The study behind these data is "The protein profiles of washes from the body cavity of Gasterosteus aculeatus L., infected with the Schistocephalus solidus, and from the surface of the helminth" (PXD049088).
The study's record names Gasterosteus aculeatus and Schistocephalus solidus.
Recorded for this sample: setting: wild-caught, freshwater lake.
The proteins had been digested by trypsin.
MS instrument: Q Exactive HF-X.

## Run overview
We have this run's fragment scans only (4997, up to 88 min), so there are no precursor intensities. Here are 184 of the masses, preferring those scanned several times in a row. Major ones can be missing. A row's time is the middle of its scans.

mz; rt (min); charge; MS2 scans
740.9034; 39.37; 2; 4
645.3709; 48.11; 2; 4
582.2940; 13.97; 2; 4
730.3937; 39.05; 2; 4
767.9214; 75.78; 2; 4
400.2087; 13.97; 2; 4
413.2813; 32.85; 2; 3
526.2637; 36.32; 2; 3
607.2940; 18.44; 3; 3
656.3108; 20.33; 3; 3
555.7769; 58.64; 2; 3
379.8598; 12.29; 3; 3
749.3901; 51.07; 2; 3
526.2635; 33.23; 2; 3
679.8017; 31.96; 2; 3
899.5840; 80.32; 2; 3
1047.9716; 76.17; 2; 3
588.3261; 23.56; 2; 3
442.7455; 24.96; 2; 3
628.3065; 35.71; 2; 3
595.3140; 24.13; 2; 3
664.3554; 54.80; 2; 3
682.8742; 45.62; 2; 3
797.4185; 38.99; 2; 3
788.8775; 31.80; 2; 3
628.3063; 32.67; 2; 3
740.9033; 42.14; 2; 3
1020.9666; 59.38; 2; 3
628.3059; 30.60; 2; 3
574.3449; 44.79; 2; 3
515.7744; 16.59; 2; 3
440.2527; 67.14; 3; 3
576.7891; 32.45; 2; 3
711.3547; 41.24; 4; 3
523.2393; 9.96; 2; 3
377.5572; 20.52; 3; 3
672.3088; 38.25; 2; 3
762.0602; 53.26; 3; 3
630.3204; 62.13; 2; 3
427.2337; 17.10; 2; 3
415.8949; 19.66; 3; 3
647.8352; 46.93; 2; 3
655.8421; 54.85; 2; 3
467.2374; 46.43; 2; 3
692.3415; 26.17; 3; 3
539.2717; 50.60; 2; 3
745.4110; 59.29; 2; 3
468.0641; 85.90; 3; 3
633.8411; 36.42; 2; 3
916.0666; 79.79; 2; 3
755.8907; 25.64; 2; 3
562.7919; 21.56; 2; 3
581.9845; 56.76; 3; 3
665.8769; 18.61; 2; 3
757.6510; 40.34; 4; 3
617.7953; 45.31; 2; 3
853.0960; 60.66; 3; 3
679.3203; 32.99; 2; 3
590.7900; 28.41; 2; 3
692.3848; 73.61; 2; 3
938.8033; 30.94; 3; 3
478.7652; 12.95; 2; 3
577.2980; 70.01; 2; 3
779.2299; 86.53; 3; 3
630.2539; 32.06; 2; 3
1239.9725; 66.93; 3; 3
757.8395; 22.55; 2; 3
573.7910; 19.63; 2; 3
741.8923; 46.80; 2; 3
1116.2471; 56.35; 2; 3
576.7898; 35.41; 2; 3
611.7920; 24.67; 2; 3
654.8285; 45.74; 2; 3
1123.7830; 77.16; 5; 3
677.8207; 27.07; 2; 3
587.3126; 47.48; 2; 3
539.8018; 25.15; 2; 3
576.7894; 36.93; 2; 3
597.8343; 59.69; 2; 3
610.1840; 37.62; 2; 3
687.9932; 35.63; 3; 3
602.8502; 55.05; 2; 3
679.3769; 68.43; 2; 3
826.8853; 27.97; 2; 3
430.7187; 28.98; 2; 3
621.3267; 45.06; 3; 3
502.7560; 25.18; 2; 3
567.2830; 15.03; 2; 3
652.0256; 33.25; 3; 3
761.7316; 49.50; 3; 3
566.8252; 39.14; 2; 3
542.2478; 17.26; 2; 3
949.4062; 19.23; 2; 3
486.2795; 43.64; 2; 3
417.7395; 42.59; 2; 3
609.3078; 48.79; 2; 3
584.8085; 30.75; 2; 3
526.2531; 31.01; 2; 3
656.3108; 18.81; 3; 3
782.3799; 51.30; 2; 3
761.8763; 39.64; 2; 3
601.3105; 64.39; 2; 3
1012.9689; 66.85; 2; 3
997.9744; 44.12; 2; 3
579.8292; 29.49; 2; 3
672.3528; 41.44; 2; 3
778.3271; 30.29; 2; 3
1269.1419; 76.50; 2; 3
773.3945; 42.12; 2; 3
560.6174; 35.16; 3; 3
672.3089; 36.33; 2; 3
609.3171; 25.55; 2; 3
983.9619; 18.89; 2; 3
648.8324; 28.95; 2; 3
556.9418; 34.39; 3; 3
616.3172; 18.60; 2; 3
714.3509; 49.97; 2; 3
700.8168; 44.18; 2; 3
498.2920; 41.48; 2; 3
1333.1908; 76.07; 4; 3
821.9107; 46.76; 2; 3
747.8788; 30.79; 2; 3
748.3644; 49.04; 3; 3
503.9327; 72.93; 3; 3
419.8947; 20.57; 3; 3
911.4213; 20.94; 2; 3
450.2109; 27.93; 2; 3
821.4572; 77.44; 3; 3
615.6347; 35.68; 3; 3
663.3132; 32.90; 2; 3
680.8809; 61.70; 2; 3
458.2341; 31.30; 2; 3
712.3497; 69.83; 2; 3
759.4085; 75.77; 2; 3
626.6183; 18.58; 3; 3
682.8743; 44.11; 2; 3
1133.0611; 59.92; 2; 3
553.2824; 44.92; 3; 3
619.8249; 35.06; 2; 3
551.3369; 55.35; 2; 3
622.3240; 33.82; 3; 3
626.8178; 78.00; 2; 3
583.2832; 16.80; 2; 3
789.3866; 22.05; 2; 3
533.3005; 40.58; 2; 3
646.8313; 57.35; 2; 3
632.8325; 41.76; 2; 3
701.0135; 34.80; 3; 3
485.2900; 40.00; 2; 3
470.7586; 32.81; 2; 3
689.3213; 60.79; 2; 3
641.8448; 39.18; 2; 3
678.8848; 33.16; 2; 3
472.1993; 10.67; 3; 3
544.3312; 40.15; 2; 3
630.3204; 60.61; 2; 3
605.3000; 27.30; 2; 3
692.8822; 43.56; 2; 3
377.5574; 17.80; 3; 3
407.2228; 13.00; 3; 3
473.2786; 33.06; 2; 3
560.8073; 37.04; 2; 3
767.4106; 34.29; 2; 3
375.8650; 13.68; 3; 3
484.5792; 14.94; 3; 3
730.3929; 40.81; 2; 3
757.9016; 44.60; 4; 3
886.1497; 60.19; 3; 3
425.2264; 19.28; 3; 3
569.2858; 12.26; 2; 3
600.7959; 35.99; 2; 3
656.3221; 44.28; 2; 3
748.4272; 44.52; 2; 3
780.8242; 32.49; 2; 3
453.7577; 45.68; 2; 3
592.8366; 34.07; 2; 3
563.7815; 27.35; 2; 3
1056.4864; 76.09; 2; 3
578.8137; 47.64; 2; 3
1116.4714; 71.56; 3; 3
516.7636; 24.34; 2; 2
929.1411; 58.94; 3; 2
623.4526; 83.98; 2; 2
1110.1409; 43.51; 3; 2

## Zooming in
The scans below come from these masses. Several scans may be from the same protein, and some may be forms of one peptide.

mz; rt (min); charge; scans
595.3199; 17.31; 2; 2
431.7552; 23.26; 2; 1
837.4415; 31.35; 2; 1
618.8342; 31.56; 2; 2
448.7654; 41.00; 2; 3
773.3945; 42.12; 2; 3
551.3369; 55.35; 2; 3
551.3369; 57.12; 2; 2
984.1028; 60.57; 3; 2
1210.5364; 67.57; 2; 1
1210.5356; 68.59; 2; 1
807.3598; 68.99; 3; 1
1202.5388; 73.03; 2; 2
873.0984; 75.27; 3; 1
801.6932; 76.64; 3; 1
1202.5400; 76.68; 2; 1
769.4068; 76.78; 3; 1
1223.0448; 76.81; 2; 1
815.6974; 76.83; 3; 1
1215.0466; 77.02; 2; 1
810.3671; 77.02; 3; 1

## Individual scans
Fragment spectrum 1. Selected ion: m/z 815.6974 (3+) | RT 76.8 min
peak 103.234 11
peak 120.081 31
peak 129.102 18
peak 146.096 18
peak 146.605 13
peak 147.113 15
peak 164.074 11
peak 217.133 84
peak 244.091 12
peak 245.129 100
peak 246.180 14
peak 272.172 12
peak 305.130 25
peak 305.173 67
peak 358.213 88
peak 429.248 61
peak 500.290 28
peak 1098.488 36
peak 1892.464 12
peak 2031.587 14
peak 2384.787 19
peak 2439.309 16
Explained peaks:
* 120.081 = imm(F)
* 129.102 = y1-H2O+
* 147.113 = y1+
* 217.133 = a2+
* 244.091 = internal AGD
* 245.129 = b2+
* 246.180 = y2+
* 358.213 = b3+
* 429.248 = b4+
* 500.290 = b5+
* 1098.488 = y10+
Peptide candidates:
- (+26.02)-AFLAAGDADGDGM(+15.99)IGMDEFAAMVK (low, 40%)
- none of these (low, 60%)
Source protein: Parvalbumin (G3P4E3), if the peptide is right

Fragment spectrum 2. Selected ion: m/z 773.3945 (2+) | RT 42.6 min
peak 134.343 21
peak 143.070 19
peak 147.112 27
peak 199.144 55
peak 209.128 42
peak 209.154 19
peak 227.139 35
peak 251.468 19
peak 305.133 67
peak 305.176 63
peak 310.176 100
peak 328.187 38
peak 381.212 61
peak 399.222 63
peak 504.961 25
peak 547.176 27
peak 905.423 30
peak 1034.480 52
Explained peaks:
* 147.112 = y1+
* 199.144 = a2+
* 209.128 = b2-H2O+
* 227.139 = b2+
* 310.176 = b3-H2O+
* 328.187 = b3+
* 381.212 = b4-H2O+
* 399.222 = b4+
* 905.423 = y8+
* 1034.480 = y9+
Peptide candidates:
- (+26.02)-ISTAIEGDC(+57.02)DVVLK (low, 40%)
- none of these (low, 60%)
Source protein: Cystatin fetuin-A-type domain-containing protein (G3PUE6), if the peptide is right

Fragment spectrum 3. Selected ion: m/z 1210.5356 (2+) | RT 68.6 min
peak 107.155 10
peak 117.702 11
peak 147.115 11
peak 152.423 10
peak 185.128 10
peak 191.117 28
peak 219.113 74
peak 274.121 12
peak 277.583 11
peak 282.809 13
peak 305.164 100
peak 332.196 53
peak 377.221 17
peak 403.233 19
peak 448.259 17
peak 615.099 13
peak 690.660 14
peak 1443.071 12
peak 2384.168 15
Explained peaks:
* 147.115 = y1+
* 185.128 = internal LA
* 191.117 = a2+
* 219.113 = b2+
* 274.121 = internal AAM
* 332.196 = b3+
* 377.221 = y3+
* 403.233 = b4+
* 448.259 = y4+
Peptide candidates:
- AFLAAGDADGDGM(+15.99)IGMDEFAAMVK picked at isotope +1 (low, 50%)
- AFLAAGDADGDGMIGM(+15.99)DEFAAMVK picked at isotope +1 (low, 40%)
The doubt is over which residue is modified.
Source protein: Parvalbumin (G3P4E3)

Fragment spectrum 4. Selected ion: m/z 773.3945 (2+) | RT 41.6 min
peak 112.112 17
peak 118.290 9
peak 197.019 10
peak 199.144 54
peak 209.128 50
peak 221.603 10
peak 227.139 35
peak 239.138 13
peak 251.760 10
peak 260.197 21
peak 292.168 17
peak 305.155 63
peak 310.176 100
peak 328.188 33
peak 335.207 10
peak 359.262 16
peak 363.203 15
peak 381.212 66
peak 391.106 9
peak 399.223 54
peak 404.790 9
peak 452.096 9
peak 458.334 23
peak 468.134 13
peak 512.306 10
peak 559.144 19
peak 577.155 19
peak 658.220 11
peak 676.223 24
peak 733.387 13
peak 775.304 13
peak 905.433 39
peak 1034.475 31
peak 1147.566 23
Explained peaks:
* 112.112 = a1+
* 199.144 = a2+
* 209.128 = b2-H2O+
* 227.139 = b2+
* 260.197 = y2+
* 310.176 = b3-H2O+
* 328.188 = b3+
* 359.262 = y3+
* 381.212 = b4-H2O+
* 399.223 = b4+
* 458.334 = y4+
* 512.306 = b5+
* 733.387 = y6+
* 905.433 = y8+
* 1034.475 = y9+
* 1147.566 = y10+
Peptide candidates:
- (+26.02)-ISTAIEGDC(+57.02)DVVLK (fairly high, 90%)
Source protein: Cystatin fetuin-A-type domain-containing protein (G3PUE6)

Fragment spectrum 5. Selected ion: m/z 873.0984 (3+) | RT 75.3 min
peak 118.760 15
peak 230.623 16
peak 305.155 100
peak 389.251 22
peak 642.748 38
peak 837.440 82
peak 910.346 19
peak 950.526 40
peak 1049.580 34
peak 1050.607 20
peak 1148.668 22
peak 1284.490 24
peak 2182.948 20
Explained peaks:
* 389.251 = y3+
* 642.748 = b12++
* 837.440 = y7+
* 910.346 = b8+
* 950.526 = y8+
* 1049.580 = y9+
* 1148.668 = y10+
* 1284.490 = b12+
Peptide candidates:
- VHDDAEDQTASDLAVVLFETATLR picked at isotope +1 (fairly high, 90%)
Source protein: Endoplasmin (A0AAQ4PBG1)

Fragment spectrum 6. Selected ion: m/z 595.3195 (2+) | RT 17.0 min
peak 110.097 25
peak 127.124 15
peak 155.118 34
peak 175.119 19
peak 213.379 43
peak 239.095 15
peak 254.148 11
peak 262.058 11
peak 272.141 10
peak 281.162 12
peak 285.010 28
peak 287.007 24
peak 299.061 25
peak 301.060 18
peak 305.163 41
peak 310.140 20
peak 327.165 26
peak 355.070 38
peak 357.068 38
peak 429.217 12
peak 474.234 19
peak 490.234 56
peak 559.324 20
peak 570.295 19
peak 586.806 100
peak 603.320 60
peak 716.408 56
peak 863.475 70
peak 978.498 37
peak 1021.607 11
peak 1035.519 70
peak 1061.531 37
Explained peaks:
* 127.124 = a1+
* 155.118 = b1+
* 175.119 = y1+
* 310.140 = b3-NH3+
* 327.165 = b3+
* 474.234 = b4+
* 490.234 = y4+
* 570.295 = b5-NH3+
* 586.806 = precursor-NH3++
* 603.320 = y5+
* 716.408 = y6+
* 863.475 = y7+
* 978.498 = y8+
* 1035.519 = y9+
Peptide candidates:
- (+26.02)-KGDFLISNNR (fairly high, 90%)
Source protein: Bulb-type lectin domain-containing protein (A0AAQ4S9E8)

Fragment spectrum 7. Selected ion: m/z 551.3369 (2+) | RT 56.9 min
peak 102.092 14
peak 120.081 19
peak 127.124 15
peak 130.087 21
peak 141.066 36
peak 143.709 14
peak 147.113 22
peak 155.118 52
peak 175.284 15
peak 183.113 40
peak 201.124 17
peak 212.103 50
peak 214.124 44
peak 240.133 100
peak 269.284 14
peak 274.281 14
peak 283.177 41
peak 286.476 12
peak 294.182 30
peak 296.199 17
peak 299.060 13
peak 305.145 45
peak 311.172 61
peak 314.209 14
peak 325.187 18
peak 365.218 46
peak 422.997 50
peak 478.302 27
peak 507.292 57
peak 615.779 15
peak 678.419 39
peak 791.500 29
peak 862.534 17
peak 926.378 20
Explained peaks:
* 120.081 = imm(F)
* 130.087 = y1-NH3+
* 147.113 = y1+
* 155.118 = a2+
* 183.113 = b2+
* 201.124 = internal TV
* 240.133 = b3+
* 283.177 = a4+
* 294.182 = y2+
* 296.199 = internal LTV-H2O
* 311.172 = b4+
* 314.209 = internal LTV
* 365.218 = y3+
* 478.302 = y4+
* 507.292 = b6-H2O+
* 678.419 = y6+
* 791.500 = y7+
* 862.534 = y8+
Peptide candidates:
- (+26.02)-VGGALTVLAFK (fairly high, 90%)
Source protein: Cystatin fetuin-A-type domain-containing protein (G3PUE6)

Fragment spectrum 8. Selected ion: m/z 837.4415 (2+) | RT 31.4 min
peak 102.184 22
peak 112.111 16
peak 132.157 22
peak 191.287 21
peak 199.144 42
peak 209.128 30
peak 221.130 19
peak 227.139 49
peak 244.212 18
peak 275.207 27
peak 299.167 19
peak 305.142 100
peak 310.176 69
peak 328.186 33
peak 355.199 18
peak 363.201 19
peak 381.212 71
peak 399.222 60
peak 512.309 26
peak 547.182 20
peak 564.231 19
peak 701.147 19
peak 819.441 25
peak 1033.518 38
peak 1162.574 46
Explained peaks:
* 112.111 = a1+
* 199.144 = a2+
* 209.128 = b2-H2O+
* 227.139 = b2+
* 275.207 = y2+
* 310.176 = b3-H2O+
* 328.186 = b3+
* 381.212 = b4-H2O+
* 399.222 = b4+
* 512.309 = b5+
* 1162.574 = y10+
Peptide candidates:
- (+26.02)-ISTAIEGDC(+57.02)DVVLKK (low, 40%)
- none of these (low, 60%)
Source protein: Cystatin fetuin-A-type domain-containing protein (G3PUE6), if the peptide is right

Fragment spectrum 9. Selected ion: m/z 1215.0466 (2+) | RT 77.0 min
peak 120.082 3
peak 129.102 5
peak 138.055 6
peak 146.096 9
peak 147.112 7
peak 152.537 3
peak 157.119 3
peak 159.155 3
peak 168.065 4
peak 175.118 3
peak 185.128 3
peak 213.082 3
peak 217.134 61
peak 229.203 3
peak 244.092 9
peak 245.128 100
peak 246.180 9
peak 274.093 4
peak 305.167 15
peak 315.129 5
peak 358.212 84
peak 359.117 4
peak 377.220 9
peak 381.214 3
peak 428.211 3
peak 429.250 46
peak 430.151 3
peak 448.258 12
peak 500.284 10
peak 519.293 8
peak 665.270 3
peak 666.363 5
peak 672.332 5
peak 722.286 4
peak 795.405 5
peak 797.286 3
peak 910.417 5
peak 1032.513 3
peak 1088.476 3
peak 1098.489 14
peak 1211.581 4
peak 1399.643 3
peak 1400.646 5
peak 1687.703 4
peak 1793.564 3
Explained peaks:
* 120.082 = imm(F)
* 129.102 = y1-H2O+
* 147.112 = y1+
* 185.128 = internal LA
* 217.134 = a2+
* 244.092 = internal AGD
* 245.128 = b2+
* 246.180 = y2+
* 315.129 = internal AAGD
* 358.212 = b3+
* 359.117 = internal GDAD
* 377.220 = y3+
* 429.250 = b4+
* 448.258 = y4+
* 500.284 = b5+
* 519.293 = y5+
* 666.363 = y6+
* 672.332 = b7+
* 795.405 = y7+
* 910.417 = y8+
* 1098.489 = y10+
* 1211.581 = y11+
* 1399.643 = y13+
* 1400.646 = y13+ M+1
Peptide candidates:
- (+26.02)-AFLAAGDADGDGMIGMDEFAAMVK (fairly high, 90%)
Source protein: Parvalbumin (G3P4E3)

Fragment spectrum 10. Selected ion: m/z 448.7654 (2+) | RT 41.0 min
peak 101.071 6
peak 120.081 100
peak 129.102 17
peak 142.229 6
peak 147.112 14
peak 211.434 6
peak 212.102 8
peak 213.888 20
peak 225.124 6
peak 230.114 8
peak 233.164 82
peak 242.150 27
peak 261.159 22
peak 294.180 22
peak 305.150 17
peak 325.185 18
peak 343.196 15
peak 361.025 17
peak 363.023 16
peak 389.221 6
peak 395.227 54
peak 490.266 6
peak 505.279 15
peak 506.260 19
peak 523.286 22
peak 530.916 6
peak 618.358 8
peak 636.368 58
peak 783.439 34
Explained peaks:
* 101.071 = imm(Q)
* 120.081 = imm(F)
* 129.102 = y1-H2O+
* 147.112 = y1+
* 212.102 = internal QT-H2O
* 230.114 = internal QT
* 233.164 = a2+
* 242.150 = internal LQ
* 261.159 = b2+
* 294.180 = y2+
* 325.185 = internal LQT-H2O
* 343.196 = internal LQT
* 395.227 = y3+
* 490.266 = internal FLQT
* 505.279 = y4-H2O+
* 506.260 = y4-NH3+
* 523.286 = y4+
* 618.358 = y5-H2O+
* 636.368 = y5+
* 783.439 = y6+
Peptide candidates:
- LFLQTFK (high, 99%)
Source protein: Parvalbumin (A0AAQ4REU9)

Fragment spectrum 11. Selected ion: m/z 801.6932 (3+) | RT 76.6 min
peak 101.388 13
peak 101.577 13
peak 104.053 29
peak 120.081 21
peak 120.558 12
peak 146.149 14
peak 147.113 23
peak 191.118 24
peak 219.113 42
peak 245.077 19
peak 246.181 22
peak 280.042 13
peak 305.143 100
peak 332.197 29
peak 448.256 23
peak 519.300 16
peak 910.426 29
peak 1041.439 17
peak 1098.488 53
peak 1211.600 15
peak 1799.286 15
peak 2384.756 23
Against scan 9, this peptide measures about 26.02 Da lighter. Recurring here: that scan's y1+, y2+, y4+, y5+, y8+, y10+ and y11+. Shifted by that mass: scan 9's b2+ to 219.113, b3+ to 332.197.
Explained peaks:
* 104.053 = imm(M)
* 120.081 = imm(F)
* 147.113 = y1+
* 191.118 = a2+
* 219.113 = b2+
* 245.077 = internal DE
* 246.181 = y2+
* 332.197 = b3+
* 448.256 = y4+
* 519.300 = y5+
* 910.426 = y8+
* 1098.488 = y10+
* 1211.600 = y11+
Peptide candidates:
- AFLAAGDADGDGMIGMDEFAAMVK (fairly high, 90%)
Source protein: Parvalbumin (G3P4E3)

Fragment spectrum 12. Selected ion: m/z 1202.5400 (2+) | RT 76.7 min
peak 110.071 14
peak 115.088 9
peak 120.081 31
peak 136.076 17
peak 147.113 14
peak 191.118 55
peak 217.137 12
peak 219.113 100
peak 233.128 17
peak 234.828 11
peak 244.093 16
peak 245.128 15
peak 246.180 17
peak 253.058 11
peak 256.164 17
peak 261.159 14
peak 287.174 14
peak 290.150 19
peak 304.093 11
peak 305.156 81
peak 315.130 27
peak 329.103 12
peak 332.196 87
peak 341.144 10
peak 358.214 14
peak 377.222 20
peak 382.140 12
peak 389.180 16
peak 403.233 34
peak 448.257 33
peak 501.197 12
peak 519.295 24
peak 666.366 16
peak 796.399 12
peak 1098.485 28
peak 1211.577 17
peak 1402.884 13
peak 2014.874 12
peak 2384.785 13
Explained peaks:
* 120.081 = imm(F)
* 147.113 = y1+
* 191.118 = a2+
* 219.113 = b2+
* 244.093 = internal AGD
* 246.180 = y2+
* 256.164 = internal LAA
* 261.159 = internal FL
* 290.150 = internal FAA
* 304.093 = internal DGM
* 315.130 = internal AAGD
* 332.196 = b3+
* 377.222 = y3+
* 403.233 = b4+
* 448.257 = y4+
* 519.295 = y5+
* 666.366 = y6+
* 1098.485 = y10+
* 1211.577 = y11+
Peptide candidates:
- AFLAAGDADGDGMIGMDEFAAMVK picked at isotope +1 (fairly high, 90%)
Source protein: Parvalbumin (G3P4E3)

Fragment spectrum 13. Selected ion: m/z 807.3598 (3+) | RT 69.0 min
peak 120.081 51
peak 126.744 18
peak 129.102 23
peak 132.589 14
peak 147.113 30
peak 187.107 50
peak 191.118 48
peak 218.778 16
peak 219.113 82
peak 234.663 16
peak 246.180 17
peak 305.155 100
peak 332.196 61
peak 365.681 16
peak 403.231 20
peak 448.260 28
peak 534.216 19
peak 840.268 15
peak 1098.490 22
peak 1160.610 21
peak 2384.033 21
Explained peaks:
* 120.081 = imm(F)
* 129.102 = y1-H2O+
* 147.113 = y1+
* 191.118 = a2+
* 219.113 = b2+
* 246.180 = y2+
* 332.196 = b3+
* 403.231 = b4+
* 448.260 = y4+
* 1098.490 = y10+
Peptide candidates:
- AFLAAGDADGDGM(+15.99)IGMDEFAAMVK picked at isotope +1 (fairly high, 85%)
- none of these (very low, 15%)
Source protein: Parvalbumin (G3P4E3)

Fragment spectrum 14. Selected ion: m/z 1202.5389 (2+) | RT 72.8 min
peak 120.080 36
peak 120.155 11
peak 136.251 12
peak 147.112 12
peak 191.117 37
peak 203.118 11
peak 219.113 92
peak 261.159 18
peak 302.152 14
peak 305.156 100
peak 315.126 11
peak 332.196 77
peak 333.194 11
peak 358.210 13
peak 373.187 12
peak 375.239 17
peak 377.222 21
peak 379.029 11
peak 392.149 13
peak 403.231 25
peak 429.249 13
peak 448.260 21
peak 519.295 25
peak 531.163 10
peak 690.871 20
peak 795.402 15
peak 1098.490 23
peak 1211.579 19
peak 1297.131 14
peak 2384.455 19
Explained peaks:
* 120.080 = imm(F)
* 147.112 = y1+
* 191.117 = a2+
* 219.113 = b2+
* 261.159 = internal FL
* 302.152 = internal GMI
* 332.196 = b3+
* 373.187 = internal AAMV
* 375.239 = a4+
* 377.222 = y3+
* 403.231 = b4+
* 448.260 = y4+
* 519.295 = y5+
* 795.402 = y7+
* 1098.490 = y10+
* 1211.579 = y11+
Peptide candidates:
- AFLAAGDADGDGMIGMDEFAAMVK picked at isotope +1 (fairly high, 90%)
Source protein: Parvalbumin (G3P4E3)

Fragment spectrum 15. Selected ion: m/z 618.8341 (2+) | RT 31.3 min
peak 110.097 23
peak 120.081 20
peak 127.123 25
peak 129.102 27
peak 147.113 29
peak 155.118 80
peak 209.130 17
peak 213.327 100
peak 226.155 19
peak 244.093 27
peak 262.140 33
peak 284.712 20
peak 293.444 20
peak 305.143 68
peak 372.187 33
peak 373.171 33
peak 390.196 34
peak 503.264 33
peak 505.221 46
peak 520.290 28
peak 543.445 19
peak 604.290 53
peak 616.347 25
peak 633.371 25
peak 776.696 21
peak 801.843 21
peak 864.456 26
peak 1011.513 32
Explained peaks:
* 120.081 = imm(F)
* 127.123 = a1+
* 129.102 = y1-H2O+
* 147.113 = y1+
* 155.118 = b1+
* 209.130 = b2-NH3+
* 226.155 = b2+
* 244.093 = internal DQ
* 262.140 = y2+
* 372.187 = y3-H2O+
* 373.171 = y3-NH3+
* 390.196 = y3+
* 503.264 = b4-NH3+
* 505.221 = y4+
* 520.290 = b4+
* 604.290 = y5+
* 616.347 = b5-NH3+
* 633.371 = b5+
* 864.456 = y7+
* 1011.513 = y8+
Peptide candidates:
- (+26.02)-KAFFIVDQDK (fairly high, 90%)
Source protein: Parvalbumin (A0AAQ4REU9)

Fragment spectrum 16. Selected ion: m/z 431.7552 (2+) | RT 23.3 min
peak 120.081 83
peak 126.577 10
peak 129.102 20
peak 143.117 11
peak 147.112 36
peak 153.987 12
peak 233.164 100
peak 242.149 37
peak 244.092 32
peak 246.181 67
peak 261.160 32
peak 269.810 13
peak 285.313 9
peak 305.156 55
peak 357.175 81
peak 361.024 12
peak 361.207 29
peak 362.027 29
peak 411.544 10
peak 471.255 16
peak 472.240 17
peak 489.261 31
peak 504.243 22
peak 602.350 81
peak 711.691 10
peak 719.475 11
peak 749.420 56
Explained peaks:
* 120.081 = imm(F)
* 129.102 = y1-H2O+
* 147.112 = y1+
* 233.164 = a2+
* 242.149 = internal LQ
* 244.092 = internal QD
* 246.181 = y2+
* 261.160 = b2+
* 357.175 = internal LQD
* 361.207 = y3+
* 471.255 = y4-H2O+
* 472.240 = y4-NH3+
* 489.261 = y4+
* 504.243 = internal FLQD
* 602.350 = y5+
* 749.420 = y6+
Peptide candidates:
- IFLQDVK (high, 99%)
Source protein: Ferritin (G3PS55)

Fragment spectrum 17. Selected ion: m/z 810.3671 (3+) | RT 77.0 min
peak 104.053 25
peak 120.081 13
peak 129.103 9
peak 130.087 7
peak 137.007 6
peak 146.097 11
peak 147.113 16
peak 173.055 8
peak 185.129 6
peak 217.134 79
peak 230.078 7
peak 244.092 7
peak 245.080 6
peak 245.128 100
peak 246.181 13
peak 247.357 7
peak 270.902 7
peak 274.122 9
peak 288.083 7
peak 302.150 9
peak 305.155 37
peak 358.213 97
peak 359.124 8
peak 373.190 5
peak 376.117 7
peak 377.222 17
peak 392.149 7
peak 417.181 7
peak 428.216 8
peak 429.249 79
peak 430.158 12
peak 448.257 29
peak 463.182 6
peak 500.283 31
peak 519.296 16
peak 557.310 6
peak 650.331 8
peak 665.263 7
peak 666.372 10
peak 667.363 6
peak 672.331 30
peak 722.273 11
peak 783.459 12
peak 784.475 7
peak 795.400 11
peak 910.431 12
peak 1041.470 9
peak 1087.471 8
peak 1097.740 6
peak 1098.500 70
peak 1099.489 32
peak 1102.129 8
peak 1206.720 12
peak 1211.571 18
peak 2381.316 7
Same neutral mass as scan 9, in a different charge state and at about the same time. Shared peaks include that scan's y3+, y4+, y5+, y6+, y7+, y8+, y10+ and y11+.
Explained peaks:
* 104.053 = imm(M)
* 120.081 = imm(F)
* 129.103 = y1-H2O+
* 130.087 = y1-NH3+
* 147.113 = y1+
* 173.055 = internal GD
* 185.129 = internal LA
* 217.134 = a2+
* 230.078 = internal GDG
* 244.092 = internal AGD
* 245.128 = b2+
* 246.181 = y2+
* 274.122 = internal AAM
* 288.083 = internal DGD
* 358.213 = b3+
* 373.190 = internal AAMV
* 376.117 = internal MDE
* 377.222 = y3+
* 417.181 = internal DGMI
* 429.249 = b4+
* 448.257 = y4+
* 463.182 = internal DEFA
* 500.283 = b5+
* 519.296 = y5+
* 557.310 = b6+
* 666.372 = y6+
* 672.331 = b7+
* 795.400 = y7+
* 910.431 = y8+
* 1041.470 = y9+
* 1087.471 = b12+
* 1098.500 = y10+
* 1211.571 = y11+
Peptide candidates:
- (+26.02)-AFLAAGDADGDGMIGMDEFAAMVK (fairly high, 90%)
Source protein: Parvalbumin (G3P4E3)

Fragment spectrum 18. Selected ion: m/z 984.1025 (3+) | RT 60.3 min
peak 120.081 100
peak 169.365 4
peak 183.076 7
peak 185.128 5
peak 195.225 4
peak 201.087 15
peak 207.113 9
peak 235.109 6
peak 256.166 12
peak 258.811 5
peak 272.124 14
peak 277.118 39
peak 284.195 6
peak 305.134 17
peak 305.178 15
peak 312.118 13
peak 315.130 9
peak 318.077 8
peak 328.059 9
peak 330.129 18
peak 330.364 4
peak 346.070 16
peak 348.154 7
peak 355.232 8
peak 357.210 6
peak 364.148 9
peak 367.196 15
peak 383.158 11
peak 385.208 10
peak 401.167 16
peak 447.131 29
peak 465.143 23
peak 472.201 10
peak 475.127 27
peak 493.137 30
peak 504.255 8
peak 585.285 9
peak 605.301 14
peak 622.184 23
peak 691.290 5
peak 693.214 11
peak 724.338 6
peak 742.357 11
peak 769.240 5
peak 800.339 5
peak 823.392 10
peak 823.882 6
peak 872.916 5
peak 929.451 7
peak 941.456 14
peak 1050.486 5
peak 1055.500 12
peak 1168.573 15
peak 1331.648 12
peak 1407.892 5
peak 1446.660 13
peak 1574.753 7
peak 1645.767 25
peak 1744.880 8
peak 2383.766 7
Explained peaks:
* 120.081 = imm(F)
* 183.076 = internal EA-H2O
* 185.128 = internal AL
* 201.087 = internal EA
* 207.113 = internal SF-CO
* 235.109 = internal SF
* 256.166 = internal AAL
* 272.124 = internal EAA
* 277.118 = internal FE
* 284.195 = internal ALV
* 312.118 = internal EAE-H2O
* 315.130 = internal AQD
* 318.077 = a3+
* 328.059 = b3-H2O+
* 330.129 = internal EAE
* 346.070 = b3+
* 348.154 = internal FEA
* 355.232 = internal AALV
* 364.148 = internal SFE
* 367.196 = y3+
* 385.208 = internal EAAL
* 401.167 = internal AEEA
* 465.143 = a4+
* 475.127 = b4-H2O+
* 493.137 = b4+
* 504.255 = y4+
* 605.301 = y5+
* 622.184 = b5+
* 693.214 = b6+
* 724.338 = y6-H2O+
* 742.357 = y6+
* 823.392 = y14++
* 872.916 = y15++
* 929.451 = y16++
* 941.456 = y8+
* 1055.500 = y9+
* 1168.573 = y10+
* 1331.648 = y11+
* 1446.660 = y12+
* 1574.753 = y13+
* 1645.767 = y14+
Peptide candidates:
- C(+39.99)DSFEAEEAALVAQDYLNAQHTHGYK (medium, 70%)
- none of these (very low, 30%)
Source protein: Cystatin fetuin-A-type domain-containing protein (G3PUE6), if the peptide is right

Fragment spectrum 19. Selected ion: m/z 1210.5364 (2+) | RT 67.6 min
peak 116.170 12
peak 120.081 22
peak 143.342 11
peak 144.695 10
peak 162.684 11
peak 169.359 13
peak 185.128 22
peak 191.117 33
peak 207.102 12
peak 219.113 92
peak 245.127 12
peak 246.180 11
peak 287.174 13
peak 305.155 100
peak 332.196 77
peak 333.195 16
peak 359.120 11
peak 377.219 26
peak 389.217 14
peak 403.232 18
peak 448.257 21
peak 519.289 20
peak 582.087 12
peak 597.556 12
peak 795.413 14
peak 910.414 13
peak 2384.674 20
Explained peaks:
* 120.081 = imm(F)
* 185.128 = internal LA
* 191.117 = a2+
* 219.113 = b2+
* 246.180 = y2+
* 332.196 = b3+
* 359.120 = internal GDAD
* 377.219 = y3+
* 403.232 = b4+
* 448.257 = y4+
* 519.289 = y5+
* 795.413 = y7+
Peptide candidates:
- AFLAAGDADGDGM(+15.99)IGMDEFAAMVK picked at isotope +1 (low, 60%)
- AFLAAGDADGDGMIGM(+15.99)DEFAAMVK picked at isotope +1 (very low, 30%)
The doubt is over which residue is modified.
Source protein: Parvalbumin (G3P4E3)

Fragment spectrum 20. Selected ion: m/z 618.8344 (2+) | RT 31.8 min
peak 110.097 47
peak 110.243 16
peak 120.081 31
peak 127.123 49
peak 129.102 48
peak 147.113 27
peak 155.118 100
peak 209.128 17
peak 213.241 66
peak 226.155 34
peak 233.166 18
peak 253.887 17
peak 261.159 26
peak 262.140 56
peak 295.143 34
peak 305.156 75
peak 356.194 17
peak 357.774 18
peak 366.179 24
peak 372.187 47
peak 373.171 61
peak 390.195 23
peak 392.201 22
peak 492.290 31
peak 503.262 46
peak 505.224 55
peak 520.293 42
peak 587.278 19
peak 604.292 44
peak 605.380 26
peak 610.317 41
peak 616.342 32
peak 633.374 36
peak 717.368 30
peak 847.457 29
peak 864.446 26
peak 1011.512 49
The same precursor as scan 15. The peaks in common include that scan's b5+, y1+, y2+, y3+, y4+, y5+, y7+ and y8+.
Explained peaks:
* 120.081 = imm(F)
* 127.123 = a1+
* 129.102 = y1-H2O+
* 147.113 = y1+
* 155.118 = b1+
* 209.128 = b2-NH3+
* 226.155 = b2+
* 233.166 = internal FI-CO
* 261.159 = internal FI
* 262.140 = y2+
* 295.143 = internal FF
* 356.194 = b3-NH3+
* 366.179 = internal AFF
* 372.187 = y3-H2O+
* 373.171 = y3-NH3+
* 390.195 = y3+
* 503.262 = b4-NH3+
* 505.224 = y4+
* 520.293 = b4+
* 604.292 = y5+
* 605.380 = a5+
* 610.317 = precursor-NH3++
* 616.342 = b5-NH3+
* 633.374 = b5+
* 717.368 = y6+
* 847.457 = b7+
* 864.446 = y7+
* 1011.512 = y8+
Peptide candidates:
- (+26.02)-KAFFIVDQDK (fairly high, 90%)
Source protein: Parvalbumin (A0AAQ4REU9)

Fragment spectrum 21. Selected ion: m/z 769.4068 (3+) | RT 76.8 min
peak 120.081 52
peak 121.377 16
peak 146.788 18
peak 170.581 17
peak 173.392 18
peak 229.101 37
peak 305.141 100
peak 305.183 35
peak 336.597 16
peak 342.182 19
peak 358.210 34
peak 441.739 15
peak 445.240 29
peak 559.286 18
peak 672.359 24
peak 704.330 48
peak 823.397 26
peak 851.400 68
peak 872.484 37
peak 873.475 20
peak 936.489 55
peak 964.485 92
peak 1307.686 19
Explained peaks:
* 120.081 = b2-NH3++
* 229.101 = internal PM
* 342.182 = internal LPM
* 358.210 = y3+
* 445.240 = y4+
* 559.286 = y5+
* 672.359 = y6+
* 704.330 = b6+
* 851.400 = b7+
* 872.484 = y8+
* 936.489 = a8+
* 964.485 = b8+
Peptide candidates:
- RVDFEGFLPMLQSIINSPNK picked at isotope +1 (fairly high, 90%)
Source protein: Myosin, light chain 1, alkali; skeletal, fast (G3NTN9)

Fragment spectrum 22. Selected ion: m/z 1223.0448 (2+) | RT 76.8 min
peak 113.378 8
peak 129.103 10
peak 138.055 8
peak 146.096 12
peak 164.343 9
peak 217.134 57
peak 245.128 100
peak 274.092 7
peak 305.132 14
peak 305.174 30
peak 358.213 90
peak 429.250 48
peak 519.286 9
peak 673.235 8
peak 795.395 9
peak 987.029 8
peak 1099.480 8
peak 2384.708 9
Explained peaks:
* 129.103 = y1-H2O+
* 217.134 = a2+
* 245.128 = b2+
* 358.213 = b3+
* 429.250 = b4+
* 519.286 = y5+
* 795.395 = y7+
Peptide candidates:
- (+26.02)-AFLAAGDADGDGM(+15.99)IGMDEFAAMVK (very low, 25%)
- (+26.02)-AFLAAGDADGDGMIGM(+15.99)DEFAAMVK (very low, 15%)
- none of these (low, 60%)
The doubt is over which residue is modified.
Source protein: Parvalbumin (G3P4E3), if the peptide is right

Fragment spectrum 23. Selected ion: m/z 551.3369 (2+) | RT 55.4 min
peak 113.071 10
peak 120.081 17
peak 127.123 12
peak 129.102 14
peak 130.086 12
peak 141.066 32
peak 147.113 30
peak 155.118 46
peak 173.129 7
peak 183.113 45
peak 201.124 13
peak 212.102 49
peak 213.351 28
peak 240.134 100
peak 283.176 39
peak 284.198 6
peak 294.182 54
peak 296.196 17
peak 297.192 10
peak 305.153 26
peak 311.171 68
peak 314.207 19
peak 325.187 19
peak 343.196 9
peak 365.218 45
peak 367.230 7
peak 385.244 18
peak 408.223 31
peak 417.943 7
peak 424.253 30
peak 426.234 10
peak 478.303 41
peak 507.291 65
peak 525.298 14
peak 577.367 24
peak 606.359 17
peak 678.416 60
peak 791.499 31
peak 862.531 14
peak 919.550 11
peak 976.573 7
The same precursor as scan 7, but 2 min earlier. The peaks in common include that scan's b4+, y1+, y2+, y3+, y4+, y6+, y7+ and y8+.
Explained peaks:
* 120.081 = imm(F)
* 129.102 = y1-H2O+
* 130.086 = y1-NH3+
* 147.113 = y1+
* 155.118 = a2+
* 173.129 = internal TV-CO
* 183.113 = b2+
* 201.124 = internal TV
* 240.134 = b3+
* 283.176 = a4+
* 284.198 = internal VLA
* 294.182 = y2+
* 296.196 = internal LTV-H2O
* 311.171 = b4+
* 314.207 = internal LTV
* 343.196 = internal GALT
* 365.218 = y3+
* 385.244 = internal ALTV
* 424.253 = b5+
* 478.303 = y4+
* 507.291 = b6-H2O+
* 525.298 = b6+
* 577.367 = y5+
* 606.359 = b7-H2O+
* 678.416 = y6+
* 791.499 = y7+
* 862.531 = y8+
* 919.550 = y9+
* 976.573 = y10+
Peptide candidates:
- (+26.02)-VGGALTVLAFK (fairly high, 90%)
Source protein: Cystatin fetuin-A-type domain-containing protein (G3PUE6)

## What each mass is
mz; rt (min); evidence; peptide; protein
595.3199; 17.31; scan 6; (+26.02)-KGDFLISNNR; Bulb-type lectin domain-containing protein (A0AAQ4S9E8)
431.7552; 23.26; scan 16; IFLQDVK; Ferritin (G3PS55)
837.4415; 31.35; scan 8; (+26.02)-ISTAIEGDC(+57.02)DVVLKK (only a guess); Cystatin fetuin-A-type domain-containing protein (G3PUE6), if the peptide is right
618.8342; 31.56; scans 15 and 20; (+26.02)-KAFFIVDQDK; Parvalbumin (A0AAQ4REU9)
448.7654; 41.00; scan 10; LFLQTFK; Parvalbumin (A0AAQ4REU9)
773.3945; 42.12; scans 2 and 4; (+26.02)-ISTAIEGDC(+57.02)DVVLK; Cystatin fetuin-A-type domain-containing protein (G3PUE6)
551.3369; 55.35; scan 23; (+26.02)-VGGALTVLAFK; Cystatin fetuin-A-type domain-containing protein (G3PUE6)
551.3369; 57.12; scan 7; (+26.02)-VGGALTVLAFK; Cystatin fetuin-A-type domain-containing protein (G3PUE6)
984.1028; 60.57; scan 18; C(+39.99)DSFEAEEAALVAQDYLNAQHTHGYK (uncertain); Cystatin fetuin-A-type domain-containing protein (G3PUE6), if the peptide is right
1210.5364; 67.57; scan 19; AFLAAGDADGDGM(+15.99)IGMDEFAAMVK picked at isotope +1 (site uncertain); Parvalbumin (G3P4E3)
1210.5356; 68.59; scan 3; AFLAAGDADGDGM(+15.99)IGMDEFAAMVK picked at isotope +1 (site uncertain); Parvalbumin (G3P4E3)
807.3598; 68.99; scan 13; AFLAAGDADGDGM(+15.99)IGMDEFAAMVK picked at isotope +1; Parvalbumin (G3P4E3)
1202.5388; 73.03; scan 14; AFLAAGDADGDGMIGMDEFAAMVK picked at isotope +1; Parvalbumin (G3P4E3)
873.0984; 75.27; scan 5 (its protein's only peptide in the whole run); VHDDAEDQTASDLAVVLFETATLR picked at isotope +1; Endoplasmin (A0AAQ4PBG1) (rests on one peptide)
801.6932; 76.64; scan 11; AFLAAGDADGDGMIGMDEFAAMVK; Parvalbumin (G3P4E3)
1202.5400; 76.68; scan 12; AFLAAGDADGDGMIGMDEFAAMVK picked at isotope +1; Parvalbumin (G3P4E3)
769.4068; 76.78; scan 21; RVDFEGFLPMLQSIINSPNK picked at isotope +1; Myosin, light chain 1, alkali; skeletal, fast (G3NTN9)
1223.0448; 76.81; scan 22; (+26.02)-AFLAAGDADGDGM(+15.99)IGMDEFAAMVK (only a guess); Parvalbumin (G3P4E3), if the peptide is right
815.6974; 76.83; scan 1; (+26.02)-AFLAAGDADGDGM(+15.99)IGMDEFAAMVK (only a guess); Parvalbumin (G3P4E3), if the peptide is right
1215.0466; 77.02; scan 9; (+26.02)-AFLAAGDADGDGMIGMDEFAAMVK; Parvalbumin (G3P4E3)
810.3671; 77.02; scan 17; (+26.02)-AFLAAGDADGDGMIGMDEFAAMVK; Parvalbumin (G3P4E3)

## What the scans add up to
- Scans 4, 7 and 23: 2 peptides of Cystatin fetuin-A-type domain-containing protein (G3PUE6). These scans cover residues 127-140 and 142-152 of its 340 residues. Scans 2, 8 and 18 may belong here too.
- Scans 10, 15 and 20: 2 peptides of Parvalbumin (A0AAQ4REU9). These scans cover residues 47-56 and 67-73 of its 193 residues.